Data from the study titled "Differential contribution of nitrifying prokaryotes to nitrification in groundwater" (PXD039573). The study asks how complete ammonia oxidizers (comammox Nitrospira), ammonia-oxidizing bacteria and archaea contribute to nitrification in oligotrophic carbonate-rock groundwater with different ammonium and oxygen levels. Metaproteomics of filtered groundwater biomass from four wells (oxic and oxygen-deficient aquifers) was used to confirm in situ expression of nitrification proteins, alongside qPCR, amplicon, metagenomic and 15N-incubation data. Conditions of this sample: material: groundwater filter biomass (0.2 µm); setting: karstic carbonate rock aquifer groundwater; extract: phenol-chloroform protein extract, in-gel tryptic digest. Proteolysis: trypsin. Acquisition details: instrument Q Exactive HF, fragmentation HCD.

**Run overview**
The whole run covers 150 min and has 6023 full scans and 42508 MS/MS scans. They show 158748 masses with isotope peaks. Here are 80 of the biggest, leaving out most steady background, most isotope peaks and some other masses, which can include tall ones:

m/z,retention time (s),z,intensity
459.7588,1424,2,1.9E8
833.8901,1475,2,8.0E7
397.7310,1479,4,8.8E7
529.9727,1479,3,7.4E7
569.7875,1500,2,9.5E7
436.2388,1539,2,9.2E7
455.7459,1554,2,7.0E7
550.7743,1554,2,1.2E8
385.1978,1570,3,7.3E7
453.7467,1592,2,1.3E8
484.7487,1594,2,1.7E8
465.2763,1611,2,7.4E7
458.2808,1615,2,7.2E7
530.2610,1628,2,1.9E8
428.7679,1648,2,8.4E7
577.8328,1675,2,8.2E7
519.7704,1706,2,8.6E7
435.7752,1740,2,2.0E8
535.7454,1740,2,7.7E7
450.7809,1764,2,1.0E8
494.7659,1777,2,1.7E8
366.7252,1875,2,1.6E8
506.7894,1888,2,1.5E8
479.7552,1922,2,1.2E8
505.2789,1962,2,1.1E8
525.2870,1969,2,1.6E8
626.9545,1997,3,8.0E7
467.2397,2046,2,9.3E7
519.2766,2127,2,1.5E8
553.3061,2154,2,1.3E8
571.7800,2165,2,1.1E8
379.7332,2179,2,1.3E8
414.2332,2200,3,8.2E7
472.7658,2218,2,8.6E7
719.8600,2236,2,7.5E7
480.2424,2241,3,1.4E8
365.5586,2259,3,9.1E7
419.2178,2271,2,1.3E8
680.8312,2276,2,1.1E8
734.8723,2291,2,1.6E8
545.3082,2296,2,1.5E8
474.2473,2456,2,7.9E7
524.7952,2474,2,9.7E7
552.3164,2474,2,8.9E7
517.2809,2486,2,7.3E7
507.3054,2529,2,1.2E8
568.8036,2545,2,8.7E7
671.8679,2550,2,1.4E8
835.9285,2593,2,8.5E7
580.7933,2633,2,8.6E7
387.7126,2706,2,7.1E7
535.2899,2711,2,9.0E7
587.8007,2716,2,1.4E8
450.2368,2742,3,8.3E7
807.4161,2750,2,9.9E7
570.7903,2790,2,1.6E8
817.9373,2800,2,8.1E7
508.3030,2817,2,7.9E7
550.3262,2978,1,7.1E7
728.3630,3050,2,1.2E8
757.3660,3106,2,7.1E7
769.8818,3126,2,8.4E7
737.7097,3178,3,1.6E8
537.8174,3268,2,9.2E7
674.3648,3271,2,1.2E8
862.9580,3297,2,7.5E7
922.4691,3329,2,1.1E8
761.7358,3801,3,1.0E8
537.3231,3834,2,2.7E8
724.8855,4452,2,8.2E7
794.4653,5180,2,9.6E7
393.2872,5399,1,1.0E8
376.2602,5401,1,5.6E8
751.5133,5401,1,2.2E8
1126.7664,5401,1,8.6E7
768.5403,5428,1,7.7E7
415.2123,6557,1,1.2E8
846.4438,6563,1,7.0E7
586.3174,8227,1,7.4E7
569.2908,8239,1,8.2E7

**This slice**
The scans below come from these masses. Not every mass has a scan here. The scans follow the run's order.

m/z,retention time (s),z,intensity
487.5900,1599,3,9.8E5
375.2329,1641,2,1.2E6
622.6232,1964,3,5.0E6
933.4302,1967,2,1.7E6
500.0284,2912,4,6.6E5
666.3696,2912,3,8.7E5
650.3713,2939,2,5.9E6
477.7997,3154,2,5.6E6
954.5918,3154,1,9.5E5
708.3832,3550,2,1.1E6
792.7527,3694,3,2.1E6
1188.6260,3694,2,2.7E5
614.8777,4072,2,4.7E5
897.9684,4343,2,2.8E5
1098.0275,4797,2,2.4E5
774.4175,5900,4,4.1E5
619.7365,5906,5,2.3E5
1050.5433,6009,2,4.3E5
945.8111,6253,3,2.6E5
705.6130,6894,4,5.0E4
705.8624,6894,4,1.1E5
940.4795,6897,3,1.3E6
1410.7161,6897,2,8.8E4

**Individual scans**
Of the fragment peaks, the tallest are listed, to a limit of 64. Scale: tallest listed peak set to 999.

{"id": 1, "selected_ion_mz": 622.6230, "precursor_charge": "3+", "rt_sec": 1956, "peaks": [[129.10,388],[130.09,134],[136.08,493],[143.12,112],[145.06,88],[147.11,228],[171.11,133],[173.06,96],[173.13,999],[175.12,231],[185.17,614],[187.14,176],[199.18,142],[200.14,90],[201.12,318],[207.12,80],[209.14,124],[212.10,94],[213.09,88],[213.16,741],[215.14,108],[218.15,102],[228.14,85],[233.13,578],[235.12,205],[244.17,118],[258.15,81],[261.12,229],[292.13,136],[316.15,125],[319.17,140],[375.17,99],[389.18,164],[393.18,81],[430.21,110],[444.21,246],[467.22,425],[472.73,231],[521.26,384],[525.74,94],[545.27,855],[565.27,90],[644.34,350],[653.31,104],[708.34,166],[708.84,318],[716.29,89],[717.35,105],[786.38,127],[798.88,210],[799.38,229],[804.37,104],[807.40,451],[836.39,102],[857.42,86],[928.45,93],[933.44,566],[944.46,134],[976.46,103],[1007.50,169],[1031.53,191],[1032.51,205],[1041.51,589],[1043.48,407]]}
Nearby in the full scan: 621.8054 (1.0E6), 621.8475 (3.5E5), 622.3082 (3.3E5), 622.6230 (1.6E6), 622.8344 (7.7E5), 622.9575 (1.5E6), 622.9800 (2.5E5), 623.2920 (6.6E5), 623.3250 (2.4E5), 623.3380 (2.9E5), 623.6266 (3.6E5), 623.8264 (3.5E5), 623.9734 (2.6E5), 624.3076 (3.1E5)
Putative peptide: GDPYQTYPHYVPEGSR, 75%; else another sequence or form, 25%
Peaks accounted for: 136.08 immonium Y; 145.06 a2; 173.06 b2; 175.12 y1; 319.17 y3; 375.17 internal-YQT-18; 389.18 internal-PYQ; 393.18 internal-YQT; 430.21 y4-18; 472.73 y8(2+); 521.26 y9(2+); 545.27 y5; 565.27 y14(3+); 644.34 y6; 653.31 y11(2+); 708.34 y12-18(2+); 708.84 y12-17(2+); 717.35 y12(2+); 798.88 y13(2+); 799.38 y13(2+) iso1; 807.40 y7; 944.46 y8; 1041.51 y9

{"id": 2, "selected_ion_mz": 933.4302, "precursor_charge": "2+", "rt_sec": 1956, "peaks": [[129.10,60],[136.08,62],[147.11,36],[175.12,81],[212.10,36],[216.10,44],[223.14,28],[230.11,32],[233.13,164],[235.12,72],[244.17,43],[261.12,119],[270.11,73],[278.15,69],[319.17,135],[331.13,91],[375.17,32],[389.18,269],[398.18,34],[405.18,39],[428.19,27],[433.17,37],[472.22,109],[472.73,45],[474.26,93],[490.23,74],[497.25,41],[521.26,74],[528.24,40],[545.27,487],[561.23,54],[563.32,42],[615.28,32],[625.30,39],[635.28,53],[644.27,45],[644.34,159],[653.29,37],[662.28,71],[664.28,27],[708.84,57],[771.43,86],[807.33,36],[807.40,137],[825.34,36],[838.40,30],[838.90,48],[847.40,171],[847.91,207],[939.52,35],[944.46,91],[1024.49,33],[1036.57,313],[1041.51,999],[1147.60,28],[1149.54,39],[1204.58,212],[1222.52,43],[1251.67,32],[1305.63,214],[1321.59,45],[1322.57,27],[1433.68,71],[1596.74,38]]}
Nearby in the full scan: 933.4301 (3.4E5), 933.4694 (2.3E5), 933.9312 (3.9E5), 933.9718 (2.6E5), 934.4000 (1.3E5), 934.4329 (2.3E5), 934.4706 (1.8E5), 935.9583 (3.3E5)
Putative peptide: GDPYQTYPHYVPEGSR, 75%; else another sequence or form, 25%
Peaks accounted for: 136.08 immonium Y; 175.12 y1; 212.10 internal-QT-18; 230.11 internal-QT; 233.13 internal-PY-28; 235.12 internal-PH; 261.12 internal-PY; 270.11 b3; 319.17 y3; 389.18 internal-PYQ; 398.18 internal-YPH; 405.18 a4; 433.17 b4; 472.73 y8(2+); 490.23 internal-PYQT; 497.25 internal-PHYV; 521.26 y9(2+); 528.24 y5-17; 545.27 y5; 561.23 b5; 644.27 b6-18; 644.34 y6; 653.29 internal-PYQTY; 662.28 b6; 708.84 y12-17(2+); 807.33 b7-18; 807.40 y7; 825.34 b7; 838.40 y14-18(2+); 838.90 y14-17(2+); 847.40 y14(2+); 847.91 y14(2+) iso1; 944.46 y8; 1024.49 y9-17; 1041.51 y9; 1204.58 y10; 1222.52 b10; 1305.63 y11; 1321.59 b11; 1433.68 y12; 1596.74 y13

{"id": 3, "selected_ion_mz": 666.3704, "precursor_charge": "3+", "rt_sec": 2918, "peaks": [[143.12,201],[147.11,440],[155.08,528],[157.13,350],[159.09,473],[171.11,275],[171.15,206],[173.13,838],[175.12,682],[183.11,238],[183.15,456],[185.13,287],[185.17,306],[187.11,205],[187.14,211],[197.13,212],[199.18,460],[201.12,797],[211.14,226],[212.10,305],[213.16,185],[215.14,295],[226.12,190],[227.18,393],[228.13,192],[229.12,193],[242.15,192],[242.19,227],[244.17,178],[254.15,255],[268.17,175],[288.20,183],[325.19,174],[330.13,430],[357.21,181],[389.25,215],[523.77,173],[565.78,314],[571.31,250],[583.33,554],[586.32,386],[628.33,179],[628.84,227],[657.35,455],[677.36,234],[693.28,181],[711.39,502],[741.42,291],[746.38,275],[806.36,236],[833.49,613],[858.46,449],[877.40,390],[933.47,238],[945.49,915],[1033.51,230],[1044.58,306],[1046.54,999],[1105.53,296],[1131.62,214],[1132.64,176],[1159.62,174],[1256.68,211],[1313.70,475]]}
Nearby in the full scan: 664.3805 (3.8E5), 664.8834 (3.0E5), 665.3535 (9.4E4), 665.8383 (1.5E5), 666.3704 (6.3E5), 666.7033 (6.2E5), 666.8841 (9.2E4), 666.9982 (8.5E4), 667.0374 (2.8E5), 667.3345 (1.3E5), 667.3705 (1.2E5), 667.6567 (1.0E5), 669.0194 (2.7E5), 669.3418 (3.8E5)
Putative peptide: LKDDVIGPITSFQGHTIR, 99%
Peaks accounted for: 175.12 y1; 242.19 b2; 268.17 internal-IGP; 288.20 y2; 330.13 internal-DDV; 357.21 b3; 389.25 y3; 523.77 y9(2+); 571.31 b5; 583.33 y5; 628.84 y11(2+); 657.35 y12(2+); 711.39 y6; 741.42 b7; 858.46 y7; 945.49 y8; 1046.54 y9; 1159.62 y10; 1256.68 y11; 1313.70 y12

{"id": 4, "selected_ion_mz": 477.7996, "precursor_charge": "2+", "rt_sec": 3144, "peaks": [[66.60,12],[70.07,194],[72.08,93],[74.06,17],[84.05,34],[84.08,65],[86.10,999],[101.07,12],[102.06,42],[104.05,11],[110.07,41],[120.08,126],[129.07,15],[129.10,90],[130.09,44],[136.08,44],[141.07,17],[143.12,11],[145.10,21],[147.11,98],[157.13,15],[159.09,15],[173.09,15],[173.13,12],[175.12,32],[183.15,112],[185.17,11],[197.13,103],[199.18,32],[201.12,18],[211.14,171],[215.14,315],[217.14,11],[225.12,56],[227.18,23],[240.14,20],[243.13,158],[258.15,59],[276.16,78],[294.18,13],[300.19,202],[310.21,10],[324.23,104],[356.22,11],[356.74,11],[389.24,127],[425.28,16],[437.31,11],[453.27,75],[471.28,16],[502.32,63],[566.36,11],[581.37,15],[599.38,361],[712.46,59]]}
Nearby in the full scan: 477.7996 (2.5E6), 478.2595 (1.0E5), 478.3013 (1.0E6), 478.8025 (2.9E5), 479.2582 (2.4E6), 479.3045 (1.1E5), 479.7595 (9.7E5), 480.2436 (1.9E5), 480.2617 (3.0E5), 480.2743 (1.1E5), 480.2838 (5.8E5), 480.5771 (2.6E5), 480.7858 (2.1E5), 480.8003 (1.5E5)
Putative peptide: EILPLLEK, 99%
Peaks accounted for: 70.07 immonium P; 84.05 immonium E-18; 84.08 immonium K-17; 86.10 immonium L/I; 102.06 a1; 129.10 y1-18; 130.09 y1-17; 147.11 y1; 183.15 internal-LP-28; 199.18 internal-IL-28; 211.14 internal-LP; 215.14 a2; 225.12 b2-18; 227.18 internal-IL; 243.13 b2; 258.15 y2-18; 276.16 y2; 300.19 y5(2+); 324.23 internal-ILP; 356.22 b3; 356.74 y6(2+); 389.24 y3; 425.28 a4; 437.31 internal-ILPL; 453.27 b4; 502.32 y4; 566.36 b5; 581.37 y5-18; 599.38 y5; 712.46 y6

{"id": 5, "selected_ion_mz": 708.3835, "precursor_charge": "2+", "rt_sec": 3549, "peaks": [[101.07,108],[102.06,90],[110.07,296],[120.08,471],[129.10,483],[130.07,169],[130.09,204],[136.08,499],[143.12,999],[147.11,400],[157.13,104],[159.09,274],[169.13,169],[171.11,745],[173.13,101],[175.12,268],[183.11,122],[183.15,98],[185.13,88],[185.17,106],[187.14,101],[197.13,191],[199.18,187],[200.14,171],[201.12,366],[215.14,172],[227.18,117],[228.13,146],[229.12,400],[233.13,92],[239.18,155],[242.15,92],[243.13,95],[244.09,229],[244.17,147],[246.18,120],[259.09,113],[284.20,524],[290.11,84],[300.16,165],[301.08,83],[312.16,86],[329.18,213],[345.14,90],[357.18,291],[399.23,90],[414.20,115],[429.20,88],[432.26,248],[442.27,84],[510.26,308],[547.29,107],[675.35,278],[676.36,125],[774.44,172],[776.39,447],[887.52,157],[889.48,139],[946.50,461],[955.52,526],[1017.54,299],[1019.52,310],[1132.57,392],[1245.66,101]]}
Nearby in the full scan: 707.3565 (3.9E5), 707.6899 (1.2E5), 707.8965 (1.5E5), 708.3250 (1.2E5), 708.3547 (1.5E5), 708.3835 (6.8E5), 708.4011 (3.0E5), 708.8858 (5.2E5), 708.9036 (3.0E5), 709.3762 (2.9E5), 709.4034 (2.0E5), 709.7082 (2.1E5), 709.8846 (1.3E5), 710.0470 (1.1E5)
Putative peptide: GIIDAGLTGADWVK, 99%
Peaks accounted for: 129.10 y1-18; 130.09 y1-17; 143.12 a2; 147.11 y1; 159.09 immonium W; 171.11 b2; 242.15 internal-AGL; 244.09 internal-DAG; 246.18 y2; 284.20 b3; 300.16 internal-IDA; 329.18 internal-GLTG; 345.14 internal-TGAD; 357.18 internal-IDAG; 399.23 b4; 432.26 y3; 547.29 y4; 675.35 y6; 776.39 y7; 889.48 y8; 946.50 y9; 1017.54 y10; 1132.57 y11; 1245.66 y12

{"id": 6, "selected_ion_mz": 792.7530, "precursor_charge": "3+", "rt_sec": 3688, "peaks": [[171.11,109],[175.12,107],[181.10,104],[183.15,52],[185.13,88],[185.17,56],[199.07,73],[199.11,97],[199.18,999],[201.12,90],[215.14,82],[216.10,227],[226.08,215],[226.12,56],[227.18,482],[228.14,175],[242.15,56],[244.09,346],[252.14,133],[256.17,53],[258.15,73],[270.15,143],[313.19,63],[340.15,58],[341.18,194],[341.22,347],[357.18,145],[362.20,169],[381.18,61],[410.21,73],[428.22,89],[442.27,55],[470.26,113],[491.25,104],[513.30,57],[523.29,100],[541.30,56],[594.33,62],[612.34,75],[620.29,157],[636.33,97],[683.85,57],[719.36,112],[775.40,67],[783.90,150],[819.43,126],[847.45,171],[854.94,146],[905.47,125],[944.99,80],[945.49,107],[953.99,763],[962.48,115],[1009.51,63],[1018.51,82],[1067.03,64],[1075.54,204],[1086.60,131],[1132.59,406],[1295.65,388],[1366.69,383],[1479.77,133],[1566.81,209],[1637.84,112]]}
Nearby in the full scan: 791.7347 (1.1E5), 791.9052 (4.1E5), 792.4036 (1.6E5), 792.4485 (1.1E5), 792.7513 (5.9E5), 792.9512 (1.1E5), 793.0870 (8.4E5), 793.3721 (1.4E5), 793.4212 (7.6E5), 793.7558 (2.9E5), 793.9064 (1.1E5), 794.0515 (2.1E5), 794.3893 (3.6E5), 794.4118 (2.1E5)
Putative peptide: IINEPTAASLAYGLDKVEESQK, 99%
Peaks accounted for: 171.11 internal-GL; 181.10 internal-PT-18; 185.13 internal-LA; 199.11 internal-PT; 199.18 a2; 201.12 internal-SL; 216.10 internal-SQ; 226.08 internal-NE-18; 227.18 b2; 228.14 internal-IN; 244.09 internal-NE; 252.14 internal-PTA-18; 258.15 y2-17; 270.15 internal-PTA; 341.18 internal-PTAA; 341.22 b3; 357.18 internal-INE; 362.20 y3; 428.22 internal-PTAAS; 442.27 a4; 470.26 b4; 491.25 y4; 541.30 internal-PTAASL; 620.29 y5; 683.85 y12(2+); 719.36 y6; 783.90 y14(2+); 819.43 y15(2+); 847.45 y7; 854.94 y16(2+); 905.47 y17(2+); 944.99 y18-18(2+); 945.49 y18-17(2+); 953.99 y18(2+); 962.48 y8; 1009.51 y19-18(2+); 1018.51 y19(2+); 1067.03 y20-17(2+); 1132.59 y10; 1295.65 y11; 1366.69 y12; 1479.77 y13; 1566.81 y14; 1637.84 y15

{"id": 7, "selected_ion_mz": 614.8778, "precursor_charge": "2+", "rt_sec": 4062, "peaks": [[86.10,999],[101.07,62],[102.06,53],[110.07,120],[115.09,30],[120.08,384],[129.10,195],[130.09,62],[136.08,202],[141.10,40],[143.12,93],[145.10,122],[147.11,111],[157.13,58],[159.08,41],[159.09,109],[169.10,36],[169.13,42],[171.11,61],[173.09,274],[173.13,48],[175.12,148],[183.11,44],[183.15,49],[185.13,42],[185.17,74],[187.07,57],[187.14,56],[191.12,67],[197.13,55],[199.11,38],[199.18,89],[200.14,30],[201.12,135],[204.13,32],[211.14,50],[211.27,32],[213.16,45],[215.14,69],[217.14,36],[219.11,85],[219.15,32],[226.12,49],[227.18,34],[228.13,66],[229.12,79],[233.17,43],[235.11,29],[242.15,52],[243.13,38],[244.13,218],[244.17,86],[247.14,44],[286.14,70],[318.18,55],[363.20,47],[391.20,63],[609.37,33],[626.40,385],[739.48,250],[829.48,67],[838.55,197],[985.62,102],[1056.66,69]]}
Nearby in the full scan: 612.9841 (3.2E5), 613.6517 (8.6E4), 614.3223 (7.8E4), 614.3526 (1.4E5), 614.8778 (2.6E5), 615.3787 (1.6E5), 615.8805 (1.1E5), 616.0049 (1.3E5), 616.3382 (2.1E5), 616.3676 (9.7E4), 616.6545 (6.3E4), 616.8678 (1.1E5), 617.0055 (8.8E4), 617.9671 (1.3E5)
Putative peptide: TAAFVLPILQR, 99%
Peaks accounted for: 86.10 immonium L/I; 101.07 immonium Q; 120.08 immonium F; 145.10 a2; 173.09 b2; 175.12 y1; 183.15 internal-LP-28; 185.17 internal-VL-28; 191.12 internal-AF-28; 199.18 internal-IL-28; 211.14 internal-LP; 213.16 internal-VL; 219.11 internal-AF; 219.15 internal-FV-28; 226.12 b3-18; 227.18 internal-IL; 242.15 internal-LQ; 244.13 b3; 247.14 internal-FV; 318.18 internal-AFV; 363.20 a4; 391.20 b4; 609.37 y5-17; 626.40 y5; 739.48 y6; 838.55 y7; 985.62 y8; 1056.66 y9

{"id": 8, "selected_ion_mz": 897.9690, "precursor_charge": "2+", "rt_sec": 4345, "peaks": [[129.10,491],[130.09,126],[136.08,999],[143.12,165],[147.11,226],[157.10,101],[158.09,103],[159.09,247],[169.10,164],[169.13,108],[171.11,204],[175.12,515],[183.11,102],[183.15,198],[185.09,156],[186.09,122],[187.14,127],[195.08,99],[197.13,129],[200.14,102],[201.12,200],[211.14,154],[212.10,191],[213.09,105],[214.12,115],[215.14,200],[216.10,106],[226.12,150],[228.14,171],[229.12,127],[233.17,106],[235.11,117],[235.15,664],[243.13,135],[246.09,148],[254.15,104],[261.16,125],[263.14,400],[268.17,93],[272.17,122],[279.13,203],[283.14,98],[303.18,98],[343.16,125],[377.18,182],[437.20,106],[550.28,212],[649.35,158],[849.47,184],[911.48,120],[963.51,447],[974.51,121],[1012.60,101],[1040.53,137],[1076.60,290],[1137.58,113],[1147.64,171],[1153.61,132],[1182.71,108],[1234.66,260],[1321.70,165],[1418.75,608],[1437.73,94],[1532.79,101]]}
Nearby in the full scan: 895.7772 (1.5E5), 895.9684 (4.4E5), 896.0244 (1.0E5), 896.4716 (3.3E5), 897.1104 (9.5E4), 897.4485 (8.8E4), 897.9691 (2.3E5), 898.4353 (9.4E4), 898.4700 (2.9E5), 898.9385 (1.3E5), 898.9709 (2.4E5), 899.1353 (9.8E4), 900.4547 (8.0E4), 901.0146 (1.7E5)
Putative peptide: unassigned

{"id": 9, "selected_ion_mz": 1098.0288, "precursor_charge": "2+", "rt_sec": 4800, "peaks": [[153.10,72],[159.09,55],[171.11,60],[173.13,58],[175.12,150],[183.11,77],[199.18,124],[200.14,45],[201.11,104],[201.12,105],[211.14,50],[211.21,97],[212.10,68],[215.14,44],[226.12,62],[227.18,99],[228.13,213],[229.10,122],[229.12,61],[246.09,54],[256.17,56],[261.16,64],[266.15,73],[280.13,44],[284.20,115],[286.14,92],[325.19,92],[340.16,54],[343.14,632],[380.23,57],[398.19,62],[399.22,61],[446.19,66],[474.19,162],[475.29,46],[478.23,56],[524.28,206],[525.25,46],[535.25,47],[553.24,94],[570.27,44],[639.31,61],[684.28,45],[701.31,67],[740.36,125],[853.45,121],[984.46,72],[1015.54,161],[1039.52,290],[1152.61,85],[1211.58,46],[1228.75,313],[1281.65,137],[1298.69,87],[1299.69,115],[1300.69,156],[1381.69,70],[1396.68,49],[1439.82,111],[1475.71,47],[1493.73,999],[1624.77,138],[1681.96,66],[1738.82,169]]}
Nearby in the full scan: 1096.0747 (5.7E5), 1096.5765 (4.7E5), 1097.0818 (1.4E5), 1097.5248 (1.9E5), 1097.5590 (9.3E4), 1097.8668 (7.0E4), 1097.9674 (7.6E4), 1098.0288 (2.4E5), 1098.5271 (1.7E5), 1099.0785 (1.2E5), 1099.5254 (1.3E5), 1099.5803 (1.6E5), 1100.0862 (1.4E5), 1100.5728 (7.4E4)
Putative peptide: LNPMNMPDEIWITDTTFR at M+1, 99%
Peaks accounted for: 159.09 immonium W; 175.12 y1; 200.14 a2; 201.11 internal-PM-28; 212.10 internal-NP; 215.14 internal-IT; 228.13 b2; 229.10 internal-PM; 246.09 internal-MN; 325.19 b3; 343.14 internal-NPM; 474.19 internal-PMNM; 524.28 y4; 553.24 b5-17; 570.27 b5; 639.31 y5; 684.28 b6-17; 701.31 b6; 740.36 y6; 853.45 y7; 1039.52 y8; 1152.61 y9; 1281.65 y10; 1396.68 y11; 1475.71 y12-18; 1493.73 y12; 1624.77 y13; 1738.82 y14

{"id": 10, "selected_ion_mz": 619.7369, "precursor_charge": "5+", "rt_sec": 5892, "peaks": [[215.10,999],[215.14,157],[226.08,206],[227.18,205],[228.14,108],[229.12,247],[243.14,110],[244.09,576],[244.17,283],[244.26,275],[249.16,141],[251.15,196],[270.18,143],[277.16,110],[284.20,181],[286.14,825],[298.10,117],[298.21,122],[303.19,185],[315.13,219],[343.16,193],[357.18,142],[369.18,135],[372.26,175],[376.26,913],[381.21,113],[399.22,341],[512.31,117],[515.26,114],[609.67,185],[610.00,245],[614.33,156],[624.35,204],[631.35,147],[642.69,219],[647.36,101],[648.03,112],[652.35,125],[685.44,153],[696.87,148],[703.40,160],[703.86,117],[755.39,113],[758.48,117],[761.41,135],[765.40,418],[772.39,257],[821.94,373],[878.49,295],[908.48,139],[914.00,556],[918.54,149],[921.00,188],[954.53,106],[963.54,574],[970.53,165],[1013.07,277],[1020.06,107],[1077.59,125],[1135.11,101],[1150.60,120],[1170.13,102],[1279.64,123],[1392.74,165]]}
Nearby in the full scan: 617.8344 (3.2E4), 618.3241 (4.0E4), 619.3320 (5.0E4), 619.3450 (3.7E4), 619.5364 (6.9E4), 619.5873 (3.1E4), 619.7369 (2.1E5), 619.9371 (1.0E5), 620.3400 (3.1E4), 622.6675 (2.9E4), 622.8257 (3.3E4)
Putative peptide: DIALVDQANEVIAVLHLEEIFHHDKPK at M+1, 95%
Peaks accounted for: 229.12 b2; 244.17 y2; 284.20 internal-ALV; 298.21 internal-IAL; 315.13 internal-DQA; 343.16 internal-VDQ; 372.26 y3; 381.21 y6(2+); 399.22 internal-ALVD; 512.31 b5; 624.35 y5; 642.69 y16(3+); 696.87 y11(2+); 755.39 b7; 761.41 y6; 765.40 y12(2+); 821.94 y13(2+); 908.48 y7; 954.53 y16-18(2+); 963.54 y16(2+); 1013.07 y17(2+); 1077.59 y18(2+); 1150.60 y9; 1170.13 y20(2+); 1279.64 y10; 1392.74 y11

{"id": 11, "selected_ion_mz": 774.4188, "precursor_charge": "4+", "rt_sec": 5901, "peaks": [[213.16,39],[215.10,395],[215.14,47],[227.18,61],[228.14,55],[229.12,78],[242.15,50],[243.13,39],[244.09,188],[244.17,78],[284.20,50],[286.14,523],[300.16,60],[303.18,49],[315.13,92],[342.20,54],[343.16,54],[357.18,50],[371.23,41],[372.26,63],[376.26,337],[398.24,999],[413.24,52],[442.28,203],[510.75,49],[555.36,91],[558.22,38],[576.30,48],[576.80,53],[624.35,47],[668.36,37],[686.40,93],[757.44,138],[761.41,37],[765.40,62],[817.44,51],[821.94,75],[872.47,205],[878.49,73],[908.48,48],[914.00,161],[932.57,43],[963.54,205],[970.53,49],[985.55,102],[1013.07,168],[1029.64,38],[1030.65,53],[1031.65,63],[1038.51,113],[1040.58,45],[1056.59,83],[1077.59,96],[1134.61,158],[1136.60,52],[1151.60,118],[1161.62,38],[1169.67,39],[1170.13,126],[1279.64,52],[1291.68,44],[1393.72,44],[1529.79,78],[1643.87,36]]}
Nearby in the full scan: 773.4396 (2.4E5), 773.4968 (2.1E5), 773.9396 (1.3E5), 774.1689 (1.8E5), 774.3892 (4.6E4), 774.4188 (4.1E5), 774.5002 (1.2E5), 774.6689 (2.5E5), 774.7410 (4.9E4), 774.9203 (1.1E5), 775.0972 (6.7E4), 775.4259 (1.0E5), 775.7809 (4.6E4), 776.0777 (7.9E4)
Putative peptide: DIALVDQANEVIAVLHLEEIFHHDKPK at M+1, 99%
Peaks accounted for: 229.12 b2; 244.17 y2; 284.20 internal-ALV; 300.16 b3; 315.13 internal-DQA; 342.20 internal-EVI; 343.16 internal-VDQ; 372.26 y3; 413.24 b4; 624.35 y5; 761.41 y6; 765.40 y12(2+); 821.94 y13(2+); 908.48 y7; 963.54 y16(2+); 1013.07 y17(2+); 1077.59 y18(2+); 1134.61 y19(2+); 1161.62 y20-17(2+); 1170.13 y20(2+); 1279.64 y10; 1291.68 y22(2+); 1529.79 y12

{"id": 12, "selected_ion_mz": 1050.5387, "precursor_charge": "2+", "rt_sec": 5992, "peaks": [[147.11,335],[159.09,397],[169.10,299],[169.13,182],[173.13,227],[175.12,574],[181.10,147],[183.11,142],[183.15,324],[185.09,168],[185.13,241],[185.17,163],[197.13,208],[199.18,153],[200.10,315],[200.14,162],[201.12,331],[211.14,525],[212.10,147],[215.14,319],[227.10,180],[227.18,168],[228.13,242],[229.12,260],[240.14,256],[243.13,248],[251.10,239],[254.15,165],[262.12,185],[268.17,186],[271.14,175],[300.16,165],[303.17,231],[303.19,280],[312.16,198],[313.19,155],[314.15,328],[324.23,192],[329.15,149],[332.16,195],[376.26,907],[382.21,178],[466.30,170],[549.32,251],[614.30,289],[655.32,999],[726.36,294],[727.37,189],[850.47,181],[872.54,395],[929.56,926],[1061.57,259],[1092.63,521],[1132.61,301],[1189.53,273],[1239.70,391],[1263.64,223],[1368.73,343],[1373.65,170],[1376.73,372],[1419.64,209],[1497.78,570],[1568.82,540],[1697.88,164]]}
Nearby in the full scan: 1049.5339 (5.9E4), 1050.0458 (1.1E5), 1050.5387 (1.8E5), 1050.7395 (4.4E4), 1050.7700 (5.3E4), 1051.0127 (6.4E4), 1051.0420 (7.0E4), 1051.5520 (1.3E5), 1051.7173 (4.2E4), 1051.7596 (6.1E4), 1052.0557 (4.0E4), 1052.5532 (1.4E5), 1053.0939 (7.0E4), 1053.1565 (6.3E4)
Putative peptide: MSIAQAEEFYGPLINIFR at M+1, 90%; else MSIAQ[Deamidated]AEEFYGPLINIFR, 10%
Peaks accounted for, taking the likeliest candidate: 175.12 y1; 268.17 internal-GPL; 271.14 internal-AQA; 313.19 internal-IAQ; 314.15 b3-18; 324.23 internal-PLI; 329.15 internal-QAE; 332.16 b3; 549.32 y4; 872.54 y7; 929.56 y8; 1092.63 y9; 1239.70 y10; 1368.73 y11; 1497.78 y12; 1568.82 y13

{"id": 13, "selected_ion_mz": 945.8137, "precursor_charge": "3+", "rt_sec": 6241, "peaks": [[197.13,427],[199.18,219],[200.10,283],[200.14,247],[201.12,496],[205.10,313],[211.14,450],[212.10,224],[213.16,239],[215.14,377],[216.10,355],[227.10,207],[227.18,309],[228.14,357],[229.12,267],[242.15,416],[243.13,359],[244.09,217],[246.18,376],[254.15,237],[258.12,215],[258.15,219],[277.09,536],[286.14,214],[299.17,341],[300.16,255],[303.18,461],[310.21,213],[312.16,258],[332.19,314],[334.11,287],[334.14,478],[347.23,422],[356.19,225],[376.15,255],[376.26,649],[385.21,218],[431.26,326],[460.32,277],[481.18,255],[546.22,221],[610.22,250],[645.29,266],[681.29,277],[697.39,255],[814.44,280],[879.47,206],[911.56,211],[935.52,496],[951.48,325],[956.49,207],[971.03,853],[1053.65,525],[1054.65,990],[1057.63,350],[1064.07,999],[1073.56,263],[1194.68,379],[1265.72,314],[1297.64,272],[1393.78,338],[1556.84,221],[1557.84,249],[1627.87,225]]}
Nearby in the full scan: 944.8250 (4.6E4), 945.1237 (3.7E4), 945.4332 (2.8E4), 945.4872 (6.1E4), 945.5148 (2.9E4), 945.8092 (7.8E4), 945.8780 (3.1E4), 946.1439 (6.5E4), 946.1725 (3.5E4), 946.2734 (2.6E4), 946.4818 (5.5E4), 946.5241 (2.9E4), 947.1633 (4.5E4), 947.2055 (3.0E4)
Putative peptide: FGEM[Oxidation]EVWALEAYGAAHNLQELLTVK, 99%
Peaks accounted for: 200.10 internal-GAA; 205.10 b2; 246.18 y2; 334.11 internal-GEM[Oxidation]; 334.14 b3; 347.23 y3; 356.19 internal-NLQ; 376.15 internal-M[Oxidation]EV; 385.21 internal-ALEA; 460.32 y4; 481.18 b4; 546.22 b5-64; 610.22 b5; 645.29 b6-64; 697.39 y13(2+); 814.44 y15(2+); 935.52 y17(2+); 971.03 y18(2+); 1057.63 y9; 1064.07 y19(2+); 1194.68 y10; 1265.72 y11; 1393.78 y13; 1556.84 y14; 1557.84 y14 iso1; 1627.87 y15

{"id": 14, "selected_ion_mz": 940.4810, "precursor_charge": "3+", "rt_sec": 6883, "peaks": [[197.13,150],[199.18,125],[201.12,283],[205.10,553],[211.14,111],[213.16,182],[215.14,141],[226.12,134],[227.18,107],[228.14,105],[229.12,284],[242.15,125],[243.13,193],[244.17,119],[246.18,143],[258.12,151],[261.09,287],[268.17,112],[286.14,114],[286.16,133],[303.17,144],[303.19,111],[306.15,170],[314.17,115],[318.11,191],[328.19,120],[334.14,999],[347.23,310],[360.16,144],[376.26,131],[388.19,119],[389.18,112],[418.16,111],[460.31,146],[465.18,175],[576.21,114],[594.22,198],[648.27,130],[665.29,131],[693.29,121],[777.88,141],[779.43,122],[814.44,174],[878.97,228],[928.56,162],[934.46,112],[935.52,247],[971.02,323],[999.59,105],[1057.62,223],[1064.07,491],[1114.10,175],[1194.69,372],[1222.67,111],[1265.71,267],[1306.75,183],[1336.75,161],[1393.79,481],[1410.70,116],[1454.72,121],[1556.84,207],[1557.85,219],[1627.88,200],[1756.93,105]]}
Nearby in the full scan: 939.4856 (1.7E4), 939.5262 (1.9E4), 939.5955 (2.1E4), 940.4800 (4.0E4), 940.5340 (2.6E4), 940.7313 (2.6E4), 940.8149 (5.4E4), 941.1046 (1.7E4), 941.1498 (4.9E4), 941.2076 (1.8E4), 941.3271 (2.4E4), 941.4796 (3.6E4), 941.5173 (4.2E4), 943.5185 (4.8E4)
Against scan 13, the neutral mass is about 16.00 Da lighter. The peaks in common include scan 13's y11, y13, y14, y15, y15(2+), y17(2+), y18(2+) and y19(2+). Shifted by that mass: scan 13's b4 to 465.18, b5 to 594.22.
Putative peptide: FGEMEVWALEAYGAAHNLQELLTVK, 99%
Peaks accounted for: 197.13 internal-LT-18; 199.18 internal-LL-28; 201.12 internal-TV; 205.10 b2; 215.14 internal-LT; 227.18 internal-LL; 228.14 internal-NL; 229.12 internal-EV; 242.15 internal-LQ; 243.13 internal-LE; 246.18 y2; 258.12 internal-WA; 261.09 internal-EM; 286.16 internal-VW; 306.15 a3; 314.17 internal-ALE; 318.11 internal-GEM; 334.14 b3; 347.23 y3; 360.16 internal-MEV; 460.31 y4; 465.18 b4; 576.21 b5-18; 594.22 b5; 665.29 a6; 693.29 b6; 814.44 y15(2+); 878.97 y16(2+); 934.46 precursor-18(3+); 935.52 y17(2+); 971.02 y18(2+); 1057.62 y9; 1064.07 y19(2+); 1194.69 y10; 1265.71 y11; 1336.75 y12; 1393.79 y13; 1556.84 y14; 1557.85 y14 iso1; 1627.88 y15; 1756.93 y16

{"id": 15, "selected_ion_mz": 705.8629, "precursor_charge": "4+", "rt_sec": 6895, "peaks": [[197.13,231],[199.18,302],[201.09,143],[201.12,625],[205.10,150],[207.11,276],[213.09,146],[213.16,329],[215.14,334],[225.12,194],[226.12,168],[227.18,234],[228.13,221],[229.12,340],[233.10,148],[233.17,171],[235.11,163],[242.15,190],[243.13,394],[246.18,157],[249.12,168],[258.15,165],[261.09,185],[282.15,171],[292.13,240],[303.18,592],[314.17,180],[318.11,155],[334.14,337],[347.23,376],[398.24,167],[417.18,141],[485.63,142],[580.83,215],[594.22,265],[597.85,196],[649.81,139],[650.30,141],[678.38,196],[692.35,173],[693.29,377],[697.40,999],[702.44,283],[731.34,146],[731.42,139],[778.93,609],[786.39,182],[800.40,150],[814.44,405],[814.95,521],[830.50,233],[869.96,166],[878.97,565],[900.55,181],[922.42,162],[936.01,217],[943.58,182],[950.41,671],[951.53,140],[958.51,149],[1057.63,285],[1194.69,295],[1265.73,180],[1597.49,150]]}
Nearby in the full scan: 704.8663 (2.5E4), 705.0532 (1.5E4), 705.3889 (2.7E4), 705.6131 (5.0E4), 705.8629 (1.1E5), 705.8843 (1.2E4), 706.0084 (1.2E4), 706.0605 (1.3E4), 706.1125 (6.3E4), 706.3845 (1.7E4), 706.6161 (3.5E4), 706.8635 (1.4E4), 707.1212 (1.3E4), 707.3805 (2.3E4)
Putative peptide: FGEMEVWALEAYGAAHNLQELLTVK at M+1, 99%
Peaks accounted for: 197.13 internal-LT-18; 199.18 internal-LL-28; 201.09 internal-EA; 201.12 internal-TV; 205.10 b2; 207.11 internal-AY-28; 215.14 internal-LT; 225.12 internal-LE-18; 227.18 internal-LL; 228.13 internal-NL; 229.12 internal-EV; 233.10 internal-EM-28; 235.11 internal-AY; 242.15 internal-LQ; 243.13 internal-LE; 246.18 y2; 261.09 internal-EM; 292.13 internal-AYG; 314.17 internal-ALE; 318.11 internal-GEM; 334.14 b3; 347.23 y3; 594.22 b5; 597.85 y10(2+); 693.29 b6; 697.40 y13(2+); 702.44 y6; 778.93 y14(2+); 814.44 y15(2+); 814.95 y15(2+) iso1; 830.50 y7; 869.96 y16-18(2+); 878.97 y16(2+); 922.42 a8; 943.58 y8; 950.41 b8; 1057.63 y9; 1194.69 y10; 1265.73 y11

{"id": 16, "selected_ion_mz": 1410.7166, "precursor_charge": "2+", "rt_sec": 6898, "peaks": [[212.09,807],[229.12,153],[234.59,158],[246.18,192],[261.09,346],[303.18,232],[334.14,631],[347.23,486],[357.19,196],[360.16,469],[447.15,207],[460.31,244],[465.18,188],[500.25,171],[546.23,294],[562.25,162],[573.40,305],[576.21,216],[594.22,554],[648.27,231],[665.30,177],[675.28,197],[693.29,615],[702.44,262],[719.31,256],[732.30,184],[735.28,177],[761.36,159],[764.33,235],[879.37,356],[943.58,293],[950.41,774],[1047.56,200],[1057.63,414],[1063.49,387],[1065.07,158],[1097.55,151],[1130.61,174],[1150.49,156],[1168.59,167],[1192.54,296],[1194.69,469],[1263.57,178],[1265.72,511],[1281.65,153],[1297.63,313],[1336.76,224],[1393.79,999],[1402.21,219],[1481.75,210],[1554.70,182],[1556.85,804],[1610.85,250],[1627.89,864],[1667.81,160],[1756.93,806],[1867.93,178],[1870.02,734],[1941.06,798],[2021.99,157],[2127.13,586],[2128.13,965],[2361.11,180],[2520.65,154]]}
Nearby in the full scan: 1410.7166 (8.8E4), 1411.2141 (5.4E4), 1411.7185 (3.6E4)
Putative peptide: FGEMEVWALEAYGAAHNLQELLTVK at M+1, 99%
Peaks accounted for: 229.12 internal-EV; 246.18 y2; 261.09 internal-EM; 334.14 b3; 347.23 y3; 357.19 internal-VWA; 360.16 internal-MEV; 447.15 internal-GEME; 460.31 y4; 465.18 b4; 500.25 internal-WALE; 573.40 y5; 576.21 b5-18; 594.22 b5; 665.30 a6; 675.28 b6-18; 693.29 b6; 702.44 y6; 879.37 b7; 943.58 y8; 950.41 b8; 1057.63 y9; 1063.49 b9; 1192.54 b10; 1194.69 y10; 1263.57 b11; 1265.72 y11; 1336.76 y12; 1393.79 y13; 1554.70 b14; 1556.85 y14; 1610.85 y15-17; 1627.89 y15; 1756.93 y16; 1870.02 y17; 1941.06 y18; 2127.13 y19; 2128.13 y19 iso1

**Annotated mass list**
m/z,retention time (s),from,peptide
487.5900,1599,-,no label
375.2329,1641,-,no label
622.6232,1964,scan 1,GDPYQTYPHYVPEGSR (uncertain)
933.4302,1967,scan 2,GDPYQTYPHYVPEGSR (uncertain)
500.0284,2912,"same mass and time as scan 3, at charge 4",LKDDVIGPITSFQGHTIR
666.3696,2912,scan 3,LKDDVIGPITSFQGHTIR
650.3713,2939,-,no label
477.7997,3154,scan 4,EILPLLEK
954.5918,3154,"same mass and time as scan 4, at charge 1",EILPLLEK
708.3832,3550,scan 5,GIIDAGLTGADWVK
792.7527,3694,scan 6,IINEPTAASLAYGLDKVEESQK
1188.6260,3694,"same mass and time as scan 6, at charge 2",IINEPTAASLAYGLDKVEESQK
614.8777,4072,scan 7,TAAFVLPILQR
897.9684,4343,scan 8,no label
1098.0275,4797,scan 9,LNPMNMPDEIWITDTTFR at M+1
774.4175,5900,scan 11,DIALVDQANEVIAVLHLEEIFHHDKPK at M+1
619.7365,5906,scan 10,DIALVDQANEVIAVLHLEEIFHHDKPK at M+1
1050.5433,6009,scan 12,MSIAQAEEFYGPLINIFR at M+1
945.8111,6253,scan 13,FGEM[Oxidation]EVWALEAYGAAHNLQELLTVK
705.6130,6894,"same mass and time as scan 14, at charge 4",FGEMEVWALEAYGAAHNLQELLTVK
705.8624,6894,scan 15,FGEMEVWALEAYGAAHNLQELLTVK at M+1
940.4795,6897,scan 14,FGEMEVWALEAYGAAHNLQELLTVK
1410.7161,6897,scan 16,FGEMEVWALEAYGAAHNLQELLTVK at M+1